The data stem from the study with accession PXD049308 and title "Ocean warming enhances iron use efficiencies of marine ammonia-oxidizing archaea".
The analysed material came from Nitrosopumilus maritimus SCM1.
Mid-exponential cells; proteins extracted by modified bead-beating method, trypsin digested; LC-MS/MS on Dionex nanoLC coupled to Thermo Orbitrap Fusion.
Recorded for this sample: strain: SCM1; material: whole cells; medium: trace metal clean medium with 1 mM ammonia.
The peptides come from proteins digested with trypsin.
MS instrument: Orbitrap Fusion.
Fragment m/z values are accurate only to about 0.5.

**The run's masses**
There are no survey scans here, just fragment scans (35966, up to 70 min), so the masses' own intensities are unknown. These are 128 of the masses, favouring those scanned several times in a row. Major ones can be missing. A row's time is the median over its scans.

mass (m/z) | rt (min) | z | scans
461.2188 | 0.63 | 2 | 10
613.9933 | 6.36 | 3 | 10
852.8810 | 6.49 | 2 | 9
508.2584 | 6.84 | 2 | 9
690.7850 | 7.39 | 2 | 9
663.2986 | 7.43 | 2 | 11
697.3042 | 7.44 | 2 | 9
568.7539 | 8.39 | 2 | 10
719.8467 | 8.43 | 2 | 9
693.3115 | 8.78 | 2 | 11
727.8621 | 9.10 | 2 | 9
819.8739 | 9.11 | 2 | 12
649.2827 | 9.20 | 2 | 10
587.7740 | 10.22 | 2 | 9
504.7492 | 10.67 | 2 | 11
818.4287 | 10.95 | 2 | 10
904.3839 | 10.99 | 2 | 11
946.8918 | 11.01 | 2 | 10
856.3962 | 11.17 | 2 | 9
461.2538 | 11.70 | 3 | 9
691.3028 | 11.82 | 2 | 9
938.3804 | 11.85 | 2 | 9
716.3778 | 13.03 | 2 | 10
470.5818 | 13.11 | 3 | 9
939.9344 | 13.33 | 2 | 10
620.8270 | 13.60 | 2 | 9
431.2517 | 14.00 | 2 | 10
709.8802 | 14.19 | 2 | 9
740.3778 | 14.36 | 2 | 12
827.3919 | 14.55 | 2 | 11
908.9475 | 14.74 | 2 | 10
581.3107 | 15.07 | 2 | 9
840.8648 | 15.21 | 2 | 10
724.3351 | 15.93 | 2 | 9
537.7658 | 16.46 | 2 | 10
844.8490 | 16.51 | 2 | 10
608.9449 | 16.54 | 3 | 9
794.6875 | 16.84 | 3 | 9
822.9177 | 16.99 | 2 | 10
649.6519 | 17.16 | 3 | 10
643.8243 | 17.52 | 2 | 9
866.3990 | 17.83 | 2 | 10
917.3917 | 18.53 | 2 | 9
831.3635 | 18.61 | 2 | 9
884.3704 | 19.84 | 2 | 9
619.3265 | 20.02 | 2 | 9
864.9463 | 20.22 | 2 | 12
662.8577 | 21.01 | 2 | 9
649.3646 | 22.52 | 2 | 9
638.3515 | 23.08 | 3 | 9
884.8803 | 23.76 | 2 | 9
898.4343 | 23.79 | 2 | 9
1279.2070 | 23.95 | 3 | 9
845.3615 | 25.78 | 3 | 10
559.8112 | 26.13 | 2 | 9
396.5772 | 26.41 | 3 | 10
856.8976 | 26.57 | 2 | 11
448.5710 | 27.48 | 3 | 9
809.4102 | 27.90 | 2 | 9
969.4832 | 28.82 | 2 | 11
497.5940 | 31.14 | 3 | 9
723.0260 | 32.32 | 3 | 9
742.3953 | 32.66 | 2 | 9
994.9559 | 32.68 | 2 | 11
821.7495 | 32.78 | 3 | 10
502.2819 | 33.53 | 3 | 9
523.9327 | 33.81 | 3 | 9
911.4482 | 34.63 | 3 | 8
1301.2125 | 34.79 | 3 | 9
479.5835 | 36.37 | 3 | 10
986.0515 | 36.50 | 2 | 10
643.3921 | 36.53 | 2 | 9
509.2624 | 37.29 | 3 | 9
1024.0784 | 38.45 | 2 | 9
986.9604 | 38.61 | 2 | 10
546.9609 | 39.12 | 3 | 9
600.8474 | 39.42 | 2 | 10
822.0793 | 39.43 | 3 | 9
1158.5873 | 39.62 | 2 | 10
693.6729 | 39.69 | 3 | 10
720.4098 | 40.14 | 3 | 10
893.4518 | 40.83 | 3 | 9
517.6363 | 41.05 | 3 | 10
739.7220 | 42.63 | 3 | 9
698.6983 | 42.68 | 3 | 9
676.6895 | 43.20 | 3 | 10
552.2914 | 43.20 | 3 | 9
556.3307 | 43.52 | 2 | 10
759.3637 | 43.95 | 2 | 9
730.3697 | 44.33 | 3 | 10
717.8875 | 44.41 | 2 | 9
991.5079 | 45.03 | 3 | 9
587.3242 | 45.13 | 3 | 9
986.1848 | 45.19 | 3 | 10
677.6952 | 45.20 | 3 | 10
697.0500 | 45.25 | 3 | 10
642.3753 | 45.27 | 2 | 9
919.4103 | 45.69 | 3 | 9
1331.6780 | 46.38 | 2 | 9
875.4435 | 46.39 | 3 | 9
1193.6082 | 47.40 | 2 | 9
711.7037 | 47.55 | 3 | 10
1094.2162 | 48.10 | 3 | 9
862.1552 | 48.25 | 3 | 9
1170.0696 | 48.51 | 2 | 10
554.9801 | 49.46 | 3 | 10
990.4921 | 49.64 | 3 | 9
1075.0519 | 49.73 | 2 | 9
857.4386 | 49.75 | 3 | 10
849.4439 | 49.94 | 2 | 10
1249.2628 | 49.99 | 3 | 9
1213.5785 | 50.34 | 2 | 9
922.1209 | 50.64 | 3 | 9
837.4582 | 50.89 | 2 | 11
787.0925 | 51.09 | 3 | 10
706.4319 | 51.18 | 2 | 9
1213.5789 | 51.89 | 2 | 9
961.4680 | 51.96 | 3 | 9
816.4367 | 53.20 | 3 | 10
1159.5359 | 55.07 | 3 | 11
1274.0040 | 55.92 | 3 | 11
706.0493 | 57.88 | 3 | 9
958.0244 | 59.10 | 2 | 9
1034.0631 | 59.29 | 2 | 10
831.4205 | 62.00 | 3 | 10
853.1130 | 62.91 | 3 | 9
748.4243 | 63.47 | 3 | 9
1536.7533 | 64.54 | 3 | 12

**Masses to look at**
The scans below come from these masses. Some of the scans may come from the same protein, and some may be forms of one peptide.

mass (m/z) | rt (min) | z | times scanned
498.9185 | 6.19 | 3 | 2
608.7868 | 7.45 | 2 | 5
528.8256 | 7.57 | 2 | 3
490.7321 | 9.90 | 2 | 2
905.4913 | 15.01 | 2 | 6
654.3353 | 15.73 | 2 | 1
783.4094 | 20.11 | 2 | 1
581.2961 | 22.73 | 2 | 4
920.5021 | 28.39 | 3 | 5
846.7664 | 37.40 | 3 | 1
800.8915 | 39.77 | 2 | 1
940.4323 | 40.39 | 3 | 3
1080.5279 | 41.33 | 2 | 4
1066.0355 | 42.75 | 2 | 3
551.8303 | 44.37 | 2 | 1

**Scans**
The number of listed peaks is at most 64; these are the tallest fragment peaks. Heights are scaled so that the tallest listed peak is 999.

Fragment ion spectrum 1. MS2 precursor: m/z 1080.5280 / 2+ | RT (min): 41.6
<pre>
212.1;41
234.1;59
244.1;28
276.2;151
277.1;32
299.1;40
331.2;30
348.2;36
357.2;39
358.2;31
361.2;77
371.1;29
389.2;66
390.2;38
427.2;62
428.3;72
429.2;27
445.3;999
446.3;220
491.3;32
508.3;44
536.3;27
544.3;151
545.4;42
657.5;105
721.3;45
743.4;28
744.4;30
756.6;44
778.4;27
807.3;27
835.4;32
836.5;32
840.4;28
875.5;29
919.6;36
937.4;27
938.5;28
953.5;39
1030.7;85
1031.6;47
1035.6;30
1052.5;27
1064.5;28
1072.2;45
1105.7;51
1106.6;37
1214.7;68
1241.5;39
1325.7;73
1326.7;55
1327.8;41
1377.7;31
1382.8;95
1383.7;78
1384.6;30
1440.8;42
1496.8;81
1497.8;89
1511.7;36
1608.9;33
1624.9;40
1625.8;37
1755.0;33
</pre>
Peptide: SMGLFQNGGYADYVLVPNSK
How sure: near certain
Source protein: Alcohol dehydrogenase GroES domain protein (Nmar_0523, A9A206)
Annotated peaks:
y2	234.1
b3	276.2
y3-NH3	331.2
y3	348.2
a4	361.2
b4	389.2
y4-H2O	427.2
y4-NH3	428.3
y4-NH3 13C	429.2
y4	445.3
y4 13C	446.3
a5	508.3
b5	536.3
y5	544.3
y5 13C	545.4
y6	657.5
y7	756.6
b7	778.4
b8	835.4
b9-NH3	875.5
y8	919.6
y10	1105.7
y10 13C	1106.6
b12	1241.5
y12	1325.7
y12 13C	1326.7
y13	1382.8
y13 13C	1383.7
y14	1496.8
y14 13C	1497.8
y15	1624.9
y15 13C	1625.8
y16-NH3	1755.0

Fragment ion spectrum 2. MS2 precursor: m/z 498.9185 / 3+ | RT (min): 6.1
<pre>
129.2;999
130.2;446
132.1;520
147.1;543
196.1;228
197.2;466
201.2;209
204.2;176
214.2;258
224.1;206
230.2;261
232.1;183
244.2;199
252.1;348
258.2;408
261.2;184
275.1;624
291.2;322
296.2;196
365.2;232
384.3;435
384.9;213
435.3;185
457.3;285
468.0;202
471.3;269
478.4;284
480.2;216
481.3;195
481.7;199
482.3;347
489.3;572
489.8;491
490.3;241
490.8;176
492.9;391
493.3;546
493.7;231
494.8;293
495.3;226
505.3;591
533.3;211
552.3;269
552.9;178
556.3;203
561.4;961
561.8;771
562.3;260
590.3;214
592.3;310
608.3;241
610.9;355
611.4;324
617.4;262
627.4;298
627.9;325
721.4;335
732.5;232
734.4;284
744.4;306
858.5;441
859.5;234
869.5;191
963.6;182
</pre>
Peptide: NC(cam)VGTTQTKPFNK
How sure: near certain
Source protein: 6-hydroxymethyl-7,8-dihydropterin pyrophosphokinase (mptE, A9A5Y9)
Annotated peaks:
y1-H2O	129.2
y1	147.1
y2	261.2
b2	275.1
y8^2	482.3
parent-H2O^3	493.3
y4	505.3
y10^2	561.4
y11^2	610.9
y6	734.4
y8	963.6

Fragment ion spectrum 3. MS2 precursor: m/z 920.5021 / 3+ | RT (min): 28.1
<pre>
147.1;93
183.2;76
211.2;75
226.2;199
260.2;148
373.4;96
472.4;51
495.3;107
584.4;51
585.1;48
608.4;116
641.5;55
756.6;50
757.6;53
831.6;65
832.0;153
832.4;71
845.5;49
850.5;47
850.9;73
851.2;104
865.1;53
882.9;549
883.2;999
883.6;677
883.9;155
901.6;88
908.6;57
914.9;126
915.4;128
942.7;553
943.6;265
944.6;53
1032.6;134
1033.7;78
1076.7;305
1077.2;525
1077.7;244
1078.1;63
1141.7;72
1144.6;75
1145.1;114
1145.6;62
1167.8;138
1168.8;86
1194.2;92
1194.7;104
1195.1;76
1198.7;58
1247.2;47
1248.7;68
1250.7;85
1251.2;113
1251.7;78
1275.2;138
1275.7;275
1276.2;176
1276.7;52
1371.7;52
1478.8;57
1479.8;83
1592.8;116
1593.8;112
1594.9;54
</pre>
Peptide: IPGPNEPLTISETENPKPSGTQVLLK
How sure: very likely
Source protein: Alcohol dehydrogenase GroES domain protein (Nmar_0523, A9A206)
Annotated peaks:
y1	147.1
a2	183.2
b2	211.2
y2	260.2
y3	373.4
y4	472.4
y11^2	584.4
b6	608.4
y12^2	641.5
y14^2	756.6
y23^3	831.6
y24^3	850.5
y25^3	883.2
b9-H2O	901.6
parent-H2O^3	914.9
y9	942.7
y9 13C	943.6
b10	1032.6
b10 13C	1033.7
y20^2	1076.7
b22^2	1144.6
y11	1167.8
y11 13C	1168.8
b23^2	1194.2
b12	1248.7
b24^2	1250.7
y24^2	1275.2
b14	1478.8
b15	1592.8
b15 13C	1593.8

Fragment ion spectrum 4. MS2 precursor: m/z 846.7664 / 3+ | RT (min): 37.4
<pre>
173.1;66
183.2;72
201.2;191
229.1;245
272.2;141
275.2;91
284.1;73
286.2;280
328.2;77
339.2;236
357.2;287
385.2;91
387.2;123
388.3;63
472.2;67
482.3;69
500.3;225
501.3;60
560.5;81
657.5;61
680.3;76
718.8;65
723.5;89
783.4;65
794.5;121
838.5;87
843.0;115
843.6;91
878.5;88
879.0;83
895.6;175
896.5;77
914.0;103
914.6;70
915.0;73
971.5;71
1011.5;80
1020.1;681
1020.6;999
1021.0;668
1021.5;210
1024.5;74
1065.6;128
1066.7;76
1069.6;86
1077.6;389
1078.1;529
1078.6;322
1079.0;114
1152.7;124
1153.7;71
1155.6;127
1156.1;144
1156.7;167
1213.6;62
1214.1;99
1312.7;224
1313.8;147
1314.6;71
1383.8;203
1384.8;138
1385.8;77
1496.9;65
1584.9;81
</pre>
Peptide: LDGVDPDAATSLAC(cam)SGLTAYTAIKK
How sure: near certain
Source protein: Alcohol dehydrogenase GroES domain protein (Nmar_0523, A9A206)
Annotated peaks:
a2	201.2
b2	229.1
y2	275.2
b3	286.2
b4	385.2
a5	472.2
b5-H2O	482.3
b5	500.3
b5 13C	501.3
y5	560.5
y20^3	680.3
y21^3	718.8
y6	723.5
b8	783.4
y7	794.5
y16^2	843.0
y17^2 or y8-NH3	878.5
y8	895.6
y8 13C	896.5
y18^2	914.0
y19^2	971.5
y20^2	1020.1
b11-H2O	1024.5
y10	1065.6
y10 13C	1066.7
y21^2	1077.6
y11	1152.7
y11 13C	1153.7
b12 or y23^2	1155.6
y12	1312.7
y12 13C	1313.8
y13	1383.8
y13 13C	1384.8
y14	1496.9

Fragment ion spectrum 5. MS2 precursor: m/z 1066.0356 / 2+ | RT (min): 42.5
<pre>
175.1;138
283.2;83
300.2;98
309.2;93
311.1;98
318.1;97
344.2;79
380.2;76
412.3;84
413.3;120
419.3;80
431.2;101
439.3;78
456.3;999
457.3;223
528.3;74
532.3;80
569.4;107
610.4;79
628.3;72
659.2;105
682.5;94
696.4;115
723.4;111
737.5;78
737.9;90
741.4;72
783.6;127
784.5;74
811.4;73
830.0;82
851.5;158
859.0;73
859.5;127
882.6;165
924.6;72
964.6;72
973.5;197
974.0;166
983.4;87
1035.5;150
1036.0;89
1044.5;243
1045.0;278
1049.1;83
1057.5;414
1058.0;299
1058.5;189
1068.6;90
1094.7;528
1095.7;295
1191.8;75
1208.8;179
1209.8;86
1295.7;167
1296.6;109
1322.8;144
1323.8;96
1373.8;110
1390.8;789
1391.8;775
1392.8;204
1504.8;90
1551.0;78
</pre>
Peptide: FYTDTLPLIEENYINTGK
How sure: very likely
Source protein: DSBA oxidoreductase (Nmar_1658, A9A1N9)
Annotated peaks:
a2	283.2
b2	311.1
b3	412.3
y4	419.3
y5	532.3
b5-H2O	610.4
b5	628.3
b6-H2O	723.4
b6	741.4
b11	1322.8
b11 13C	1323.8
y12	1390.8
y12 13C	1391.8

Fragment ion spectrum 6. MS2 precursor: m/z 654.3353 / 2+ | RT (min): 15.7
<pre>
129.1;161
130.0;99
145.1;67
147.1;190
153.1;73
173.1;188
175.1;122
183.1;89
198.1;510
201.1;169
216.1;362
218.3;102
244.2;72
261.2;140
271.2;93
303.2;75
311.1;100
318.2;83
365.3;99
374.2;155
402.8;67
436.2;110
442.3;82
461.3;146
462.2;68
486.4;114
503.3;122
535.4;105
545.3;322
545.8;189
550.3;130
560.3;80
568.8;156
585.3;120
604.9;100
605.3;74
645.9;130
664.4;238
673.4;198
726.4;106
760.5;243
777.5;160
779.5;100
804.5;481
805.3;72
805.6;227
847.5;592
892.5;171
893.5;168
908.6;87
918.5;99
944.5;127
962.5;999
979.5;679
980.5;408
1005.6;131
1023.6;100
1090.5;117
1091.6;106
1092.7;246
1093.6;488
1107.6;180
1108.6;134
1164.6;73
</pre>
Peptide: VTQSDLNNAFAK
How sure: near certain
Source protein: DSBA oxidoreductase (Nmar_1658, A9A1N9)
Annotated peaks:
y1-H2O	129.1
y1	147.1
a2	173.1
b2-H2O	183.1
b2	201.1
y2	218.3
b3-H2O	311.1
y3	365.3
y4	436.2
a5	503.3
y10-H2O^2	545.3
y5	550.3
y11^2	604.9
y6	664.4
y7-NH3	760.5
y7	777.5
y8	892.5
y9-NH3	962.5
y9	979.5
y9 13C	980.5
b10	1090.5
y10	1107.6
y10 13C	1108.6

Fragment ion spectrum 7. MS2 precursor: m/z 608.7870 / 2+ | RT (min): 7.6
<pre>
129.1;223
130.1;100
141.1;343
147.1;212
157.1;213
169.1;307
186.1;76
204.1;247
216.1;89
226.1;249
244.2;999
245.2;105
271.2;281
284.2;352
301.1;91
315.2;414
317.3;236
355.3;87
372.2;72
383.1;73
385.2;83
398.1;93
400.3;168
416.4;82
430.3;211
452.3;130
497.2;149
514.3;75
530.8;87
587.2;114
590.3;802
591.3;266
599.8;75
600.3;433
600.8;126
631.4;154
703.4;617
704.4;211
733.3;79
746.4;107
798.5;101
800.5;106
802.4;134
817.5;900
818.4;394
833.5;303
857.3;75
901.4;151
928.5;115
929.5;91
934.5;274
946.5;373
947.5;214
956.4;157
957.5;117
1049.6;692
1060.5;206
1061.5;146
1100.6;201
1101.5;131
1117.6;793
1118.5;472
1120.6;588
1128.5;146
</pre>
Peptide: VGNENLC(cam)DAPK
How sure: near certain
Source protein: Alcohol dehydrogenase GroES domain protein (Nmar_0523, A9A206)
Annotated peaks:
a2 or y1-H2O	129.1
y1	147.1
b2	157.1
y2-H2O	226.1
y2	244.2
b3	271.2
y3	315.2
a4	372.2
b4-NH3	383.1
b4	400.3
y4	430.3
b5-NH3	497.2
b5	514.3
y9^2	530.8
y5	590.3
y5 13C	591.3
parent-H2O^2	599.8
y6	703.4
y6 13C	704.4
y7	817.5
y7 13C	818.4
y8-H2O	928.5
y8	946.5
y8 13C	947.5
b9-NH3	956.4
b9-NH3 13C	957.5
y9	1060.5
y9 13C	1061.5
y10	1117.6
y10 13C	1118.5

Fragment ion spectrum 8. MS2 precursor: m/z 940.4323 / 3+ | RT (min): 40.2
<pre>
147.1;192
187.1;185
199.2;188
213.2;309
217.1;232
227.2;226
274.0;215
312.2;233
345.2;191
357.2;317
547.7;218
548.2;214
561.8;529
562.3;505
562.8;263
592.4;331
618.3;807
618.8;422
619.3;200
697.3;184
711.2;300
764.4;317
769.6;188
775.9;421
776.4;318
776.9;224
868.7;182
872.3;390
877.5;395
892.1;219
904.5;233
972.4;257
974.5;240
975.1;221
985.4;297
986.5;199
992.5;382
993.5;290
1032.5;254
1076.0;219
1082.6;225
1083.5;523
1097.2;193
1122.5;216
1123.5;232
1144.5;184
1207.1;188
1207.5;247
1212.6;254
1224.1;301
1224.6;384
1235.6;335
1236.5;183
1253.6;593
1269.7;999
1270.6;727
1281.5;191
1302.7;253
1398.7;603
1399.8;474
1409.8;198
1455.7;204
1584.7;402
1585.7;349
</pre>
Peptide: SEGVC(cam)HSDLHLWEGGYDLGDGQFLK
How sure: near certain
Source protein: Alcohol dehydrogenase GroES domain protein (Nmar_0523, A9A206)
Annotated peaks:
y1	147.1
b4^2	187.1
b2-H2O	199.2
b2	217.1
b3	274.0
b10^2	561.8
y5	592.4
b11^2	618.3
b12^2	711.2
y7	764.4
b13^2	775.9
y23^3	868.7
b8	872.3
y8	877.5
b24^3	892.1
b17^2	972.4
y17^2 or y9-H2O	974.5
b9	985.4
b9 13C	986.5
y9	992.5
y9 13C	993.5
y18^2	1032.5
b10	1122.5
y20^2	1144.5
b22^2	1207.1
y11	1212.6
y21^2	1224.1
b11	1235.6
b11 13C	1236.5
y12	1269.7
y12 13C	1270.6
y13	1398.7
y13 13C	1399.8
y14	1584.7
y14 13C	1585.7

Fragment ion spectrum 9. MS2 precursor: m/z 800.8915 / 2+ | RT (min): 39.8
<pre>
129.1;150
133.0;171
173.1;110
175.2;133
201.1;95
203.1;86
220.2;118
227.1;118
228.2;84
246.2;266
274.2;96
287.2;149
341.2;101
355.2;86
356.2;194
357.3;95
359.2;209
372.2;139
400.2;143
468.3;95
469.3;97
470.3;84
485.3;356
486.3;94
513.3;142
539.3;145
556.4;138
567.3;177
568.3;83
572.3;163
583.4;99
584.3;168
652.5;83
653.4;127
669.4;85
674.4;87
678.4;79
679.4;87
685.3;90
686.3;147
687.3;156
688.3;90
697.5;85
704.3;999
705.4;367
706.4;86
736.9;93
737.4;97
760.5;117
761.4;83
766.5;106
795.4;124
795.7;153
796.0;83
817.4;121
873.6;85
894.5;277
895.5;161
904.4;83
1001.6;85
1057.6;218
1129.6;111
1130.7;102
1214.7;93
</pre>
Peptide: GDNILAISLPEEESN
How sure: near certain
Source protein: Like-Sm ribonucleoprotein core (Nmar_0349, A9A461)
Annotated peaks:
y1	133.0
b2	173.1
y2-NH3	203.1
y2	220.2
b3	287.2
a4	372.2
b4	400.2
a5	485.3
b5	513.3
a6	556.4
b6-NH3	567.3
b6-NH3 13C	568.3
b6	584.3
a7	669.4
b7-H2O	679.4
y6-H2O	686.3
y6-NH3	687.3
y6-NH3 13C	688.3
b7	697.5
y6	704.3
y6 13C	705.4
b8-H2O	766.5
y7	817.4
y8	904.4

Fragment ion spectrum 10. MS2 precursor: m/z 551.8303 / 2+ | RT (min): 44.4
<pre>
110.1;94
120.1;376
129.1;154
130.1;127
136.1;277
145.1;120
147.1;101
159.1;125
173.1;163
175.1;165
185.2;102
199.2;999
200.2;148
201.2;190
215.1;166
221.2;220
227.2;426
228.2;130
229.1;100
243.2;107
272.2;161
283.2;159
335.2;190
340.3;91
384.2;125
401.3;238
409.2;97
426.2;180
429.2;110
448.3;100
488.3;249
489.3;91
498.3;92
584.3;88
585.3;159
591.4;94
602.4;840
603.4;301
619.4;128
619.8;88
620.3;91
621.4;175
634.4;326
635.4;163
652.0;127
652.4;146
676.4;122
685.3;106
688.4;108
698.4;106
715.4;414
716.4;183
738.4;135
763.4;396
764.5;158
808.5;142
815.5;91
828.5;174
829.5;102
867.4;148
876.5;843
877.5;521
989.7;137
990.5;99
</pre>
Peptide: LLLEWLSTK
How sure: near certain
Source protein: 6-hydroxymethyl-7,8-dihydropterin pyrophosphokinase (mptE, A9A5Y9)
Annotated peaks:
y1-H2O	129.1
y1	147.1
immonium W	159.1
a2	199.2
b2	227.2
y3	335.2
b3	340.3
y4	448.3
y5	634.4
y5 13C	635.4
y6	763.4
y6 13C	764.5
y7	876.5
y7 13C	877.5
y8	989.7
y8 13C	990.5

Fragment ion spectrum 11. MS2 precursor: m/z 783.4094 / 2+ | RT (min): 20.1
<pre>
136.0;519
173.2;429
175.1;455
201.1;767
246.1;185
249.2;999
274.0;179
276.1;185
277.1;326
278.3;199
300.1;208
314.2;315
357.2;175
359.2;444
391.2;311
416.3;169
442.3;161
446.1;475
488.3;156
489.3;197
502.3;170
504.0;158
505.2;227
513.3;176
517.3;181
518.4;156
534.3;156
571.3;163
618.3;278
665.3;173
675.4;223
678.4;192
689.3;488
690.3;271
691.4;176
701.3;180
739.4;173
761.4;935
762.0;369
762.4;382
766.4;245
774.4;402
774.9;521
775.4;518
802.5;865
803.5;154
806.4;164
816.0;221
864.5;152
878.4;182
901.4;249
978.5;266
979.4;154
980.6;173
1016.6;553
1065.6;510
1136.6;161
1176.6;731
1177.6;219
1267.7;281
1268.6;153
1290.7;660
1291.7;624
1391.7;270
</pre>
Peptide: SIFVVHAHGDNIEK
How sure: toss-up
Alternatives: ISNNM(ox)NLKETTKR isolated at M+1 [long shot]
Another sequence also explains some of the peaks.
Source protein: 6-hydroxymethyl-7,8-dihydropterin pyrophosphokinase (mptE, A9A5Y9), if the peptide is right
Annotated peaks for the first candidate:
a2	173.2
b2	201.1
y2	276.1
y8^2	442.3
y5	618.3
b6-H2O	665.3
y6	675.4
parent-H2O^2	774.4
b12	1290.7
b12 13C	1291.7
a13	1391.7

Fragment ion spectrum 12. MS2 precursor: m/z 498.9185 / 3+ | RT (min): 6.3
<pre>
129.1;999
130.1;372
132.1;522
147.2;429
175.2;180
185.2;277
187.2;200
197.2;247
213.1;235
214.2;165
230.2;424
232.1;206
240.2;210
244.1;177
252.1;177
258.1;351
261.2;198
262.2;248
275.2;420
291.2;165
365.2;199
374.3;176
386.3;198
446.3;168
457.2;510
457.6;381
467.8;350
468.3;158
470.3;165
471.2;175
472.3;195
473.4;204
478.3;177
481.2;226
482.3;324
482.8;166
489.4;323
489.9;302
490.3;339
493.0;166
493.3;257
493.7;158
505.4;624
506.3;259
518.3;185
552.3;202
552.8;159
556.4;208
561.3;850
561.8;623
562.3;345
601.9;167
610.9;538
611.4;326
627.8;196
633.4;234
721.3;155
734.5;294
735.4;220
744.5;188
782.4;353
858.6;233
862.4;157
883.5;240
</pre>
The same precursor as scan 2 and at about the same time. Recurring here: that scan's b2, y1, y2, y4, y6, y8^2, y10^2 and y11^2.
Peptide: NC(cam)VGTTQTKPFNK
How sure: near certain
Source protein: 6-hydroxymethyl-7,8-dihydropterin pyrophosphokinase (mptE, A9A5Y9)
Annotated peaks:
y1-H2O	129.1
y1	147.2
y2	261.2
b2	275.2
b3	374.3
y8^2	482.3
parent-H2O^3	493.3
y4	505.4
y4 13C	506.3
y10^2	561.3
y11^2	610.9
y5 or b6	633.4
y6	734.5
b8 or y7	862.4

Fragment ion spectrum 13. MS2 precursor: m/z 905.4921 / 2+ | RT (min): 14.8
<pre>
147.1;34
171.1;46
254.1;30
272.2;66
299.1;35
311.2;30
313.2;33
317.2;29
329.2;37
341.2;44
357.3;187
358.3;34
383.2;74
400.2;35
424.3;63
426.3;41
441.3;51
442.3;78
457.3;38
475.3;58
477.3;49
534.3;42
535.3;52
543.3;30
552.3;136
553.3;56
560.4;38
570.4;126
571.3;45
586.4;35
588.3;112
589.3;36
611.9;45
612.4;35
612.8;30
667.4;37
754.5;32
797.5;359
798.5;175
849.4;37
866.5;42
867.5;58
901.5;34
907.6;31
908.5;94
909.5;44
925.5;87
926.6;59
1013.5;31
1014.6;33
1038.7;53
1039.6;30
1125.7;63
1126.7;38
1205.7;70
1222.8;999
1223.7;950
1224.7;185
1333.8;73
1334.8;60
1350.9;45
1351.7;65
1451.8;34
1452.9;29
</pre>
Peptide: IGTSTQPSIQPNTQPIK
How sure: near certain
Source protein: DSBA oxidoreductase (Nmar_1658, A9A1N9)
Annotated peaks:
y1	147.1
b2	171.1
b3-H2O	254.1
b3	272.2
b4-H2O	341.2
y3	357.3
y3 13C	358.3
b5-H2O	442.3
a6	560.4
b6-H2O	570.4
y5	586.4
b6	588.3
b6 13C	589.3
y11^2	611.9
b7-H2O	667.4
b8-H2O	754.5
y7	797.5
y7 13C	798.5
b9-H2O	867.5
y8-H2O	907.6
y8-NH3	908.5
y8-NH3 13C	909.5
y8	925.5
y8 13C	926.6
b10	1013.5
y9	1038.7
y9 13C	1039.6
y10	1125.7
y10 13C	1126.7
y11-NH3	1205.7
y11	1222.8
y11 13C	1223.7
y12-NH3	1333.8
y12-NH3 13C	1334.8
y12	1350.9
y13	1451.8
y13 13C	1452.9

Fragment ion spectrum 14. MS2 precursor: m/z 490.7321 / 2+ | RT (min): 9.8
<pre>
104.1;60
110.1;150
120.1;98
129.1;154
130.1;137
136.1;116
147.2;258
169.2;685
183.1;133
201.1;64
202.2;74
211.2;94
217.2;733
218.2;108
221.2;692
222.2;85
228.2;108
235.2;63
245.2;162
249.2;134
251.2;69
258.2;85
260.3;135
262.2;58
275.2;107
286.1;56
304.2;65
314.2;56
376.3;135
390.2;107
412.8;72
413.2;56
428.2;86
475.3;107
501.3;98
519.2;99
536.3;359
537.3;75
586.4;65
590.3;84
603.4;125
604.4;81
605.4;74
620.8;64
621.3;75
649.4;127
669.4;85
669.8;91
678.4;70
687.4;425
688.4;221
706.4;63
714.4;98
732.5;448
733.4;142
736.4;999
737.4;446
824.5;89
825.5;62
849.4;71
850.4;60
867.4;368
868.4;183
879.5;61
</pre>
Peptide: IMSIC(cam)NDK
How sure: near certain
Source protein: Alcohol dehydrogenase GroES domain protein (Nmar_0523, A9A206)
Annotated peaks:
immonium M	104.1
y1-H2O	129.1
y1	147.2
a2	217.2
b2	245.2
y2	262.2
a3	304.2
b3-H2O	314.2
y3	376.3
y4-NH3	519.2
y4	536.3
y4 13C	537.3
y5	649.4
y6	736.4
y6 13C	737.4
y7-H2O	849.4
y7	867.4
y7 13C	868.4

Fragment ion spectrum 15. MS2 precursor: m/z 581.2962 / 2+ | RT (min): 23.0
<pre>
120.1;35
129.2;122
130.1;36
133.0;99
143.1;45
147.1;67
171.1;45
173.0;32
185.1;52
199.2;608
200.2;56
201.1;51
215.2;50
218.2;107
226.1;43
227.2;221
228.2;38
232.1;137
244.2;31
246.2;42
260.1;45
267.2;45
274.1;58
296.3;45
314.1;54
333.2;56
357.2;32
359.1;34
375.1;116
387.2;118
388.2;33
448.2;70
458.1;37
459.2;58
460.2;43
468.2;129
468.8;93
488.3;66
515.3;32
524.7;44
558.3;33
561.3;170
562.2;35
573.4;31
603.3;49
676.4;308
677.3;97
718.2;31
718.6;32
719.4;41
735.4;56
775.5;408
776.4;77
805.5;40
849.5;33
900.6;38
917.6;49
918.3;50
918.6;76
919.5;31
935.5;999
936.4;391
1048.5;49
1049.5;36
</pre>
Peptide: IIC(cam)VDLDDAK
How sure: near certain
Source protein: Alcohol dehydrogenase GroES domain protein (Nmar_0523, A9A206)
Annotated peaks:
y1-H2O	129.2
y1	147.1
a2	199.2
y2	218.2
b2	227.2
y3	333.2
b3	387.2
y4	448.2
b4-H2O or y8^2	468.2
y9^2	524.7
y5	561.3
y5 13C	562.2
y6	676.4
y6 13C	677.3
y7	775.5
y7 13C	776.4
y8	935.5
y8 13C	936.4
y9	1048.5
y9 13C	1049.5

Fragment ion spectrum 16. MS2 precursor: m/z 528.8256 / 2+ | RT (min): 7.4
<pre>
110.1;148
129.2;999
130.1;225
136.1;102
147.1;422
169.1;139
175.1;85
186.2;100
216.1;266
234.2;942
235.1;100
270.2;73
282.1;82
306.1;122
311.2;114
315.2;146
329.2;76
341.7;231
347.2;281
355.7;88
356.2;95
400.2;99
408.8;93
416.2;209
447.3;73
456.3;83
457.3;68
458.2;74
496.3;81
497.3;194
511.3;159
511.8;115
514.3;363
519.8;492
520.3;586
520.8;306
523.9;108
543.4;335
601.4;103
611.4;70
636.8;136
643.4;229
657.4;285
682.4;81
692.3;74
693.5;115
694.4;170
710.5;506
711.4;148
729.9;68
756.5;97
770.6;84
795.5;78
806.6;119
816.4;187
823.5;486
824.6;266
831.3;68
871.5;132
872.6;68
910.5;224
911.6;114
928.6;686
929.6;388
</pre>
Peptide: KGTINPVISK
How sure: near certain
Source protein: Alcohol dehydrogenase GroES domain protein (Nmar_0523, A9A206)
Annotated peaks:
y1-H2O	129.2
y1	147.1
b2-NH3	169.1
b2	186.2
y2-H2O	216.1
y2	234.2
b3-NH3	270.2
y3	347.2
b4	400.2
b5-H2O	496.3
b5-NH3	497.3
b5	514.3
parent-H2O^2	520.3
y5	543.4
b6	611.4
y6	657.4
a7	682.4
b7-H2O	692.3
b7-NH3	693.5
b7	710.5
b7 13C	711.4
y7	770.6
a8	795.5
b8-NH3	806.6
b8	823.5
b8 13C	824.6
y8	871.5
y8 13C	872.6
b9	910.5
b9 13C	911.6
y9	928.6
y9 13C	929.6

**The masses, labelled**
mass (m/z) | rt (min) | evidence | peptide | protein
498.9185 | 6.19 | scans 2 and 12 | NC(cam)VGTTQTKPFNK | mptE
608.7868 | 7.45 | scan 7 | VGNENLC(cam)DAPK | Alcohol dehydrogenase GroES domain protein (A9A206)
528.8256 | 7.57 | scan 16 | KGTINPVISK | Alcohol dehydrogenase GroES domain protein (A9A206)
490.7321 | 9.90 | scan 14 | IMSIC(cam)NDK | Alcohol dehydrogenase GroES domain protein (A9A206)
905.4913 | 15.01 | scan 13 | IGTSTQPSIQPNTQPIK | DSBA oxidoreductase (A9A1N9)
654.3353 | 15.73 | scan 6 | VTQSDLNNAFAK | DSBA oxidoreductase (A9A1N9)
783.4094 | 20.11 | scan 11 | SIFVVHAHGDNIEK (uncertain) | mptE, if the peptide is right
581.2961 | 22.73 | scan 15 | IIC(cam)VDLDDAK | Alcohol dehydrogenase GroES domain protein (A9A206)
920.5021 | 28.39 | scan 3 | IPGPNEPLTISETENPKPSGTQVLLK | Alcohol dehydrogenase GroES domain protein (A9A206)
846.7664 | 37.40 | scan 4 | LDGVDPDAATSLAC(cam)SGLTAYTAIKK | Alcohol dehydrogenase GroES domain protein (A9A206)
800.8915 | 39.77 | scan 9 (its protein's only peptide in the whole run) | GDNILAISLPEEESN | Like-Sm ribonucleoprotein core (A9A461) (rests on one peptide)
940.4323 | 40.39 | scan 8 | SEGVC(cam)HSDLHLWEGGYDLGDGQFLK | Alcohol dehydrogenase GroES domain protein (A9A206)
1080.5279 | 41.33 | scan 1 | SMGLFQNGGYADYVLVPNSK | Alcohol dehydrogenase GroES domain protein (A9A206)
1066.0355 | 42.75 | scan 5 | FYTDTLPLIEENYINTGK | DSBA oxidoreductase (A9A1N9)
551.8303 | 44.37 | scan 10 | LLLEWLSTK | mptE

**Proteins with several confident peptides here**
- Scans 1, 3, 4, 7, 8, 14, 15 and 16: 8 peptides of Alcohol dehydrogenase GroES domain protein (Nmar_0523, A9A206). These scans cover residues 6-31, 34-58, 110-140, 145-169, 202-211, 235-242 and 314-323 of its 350 residues.
- Scans 2, 10 and 12: 2 peptides of 6-hydroxymethyl-7,8-dihydropterin pyrophosphokinase (mptE, A9A5Y9). These scans cover residues 137-149 and 208-216 of its 244 residues. Scan 11 may belong here too.
- Scans 5, 6 and 13: 3 peptides of DSBA oxidoreductase (Nmar_1658, A9A1N9). These scans cover residues 47-58, 63-79 and 111-128 of its 263 residues.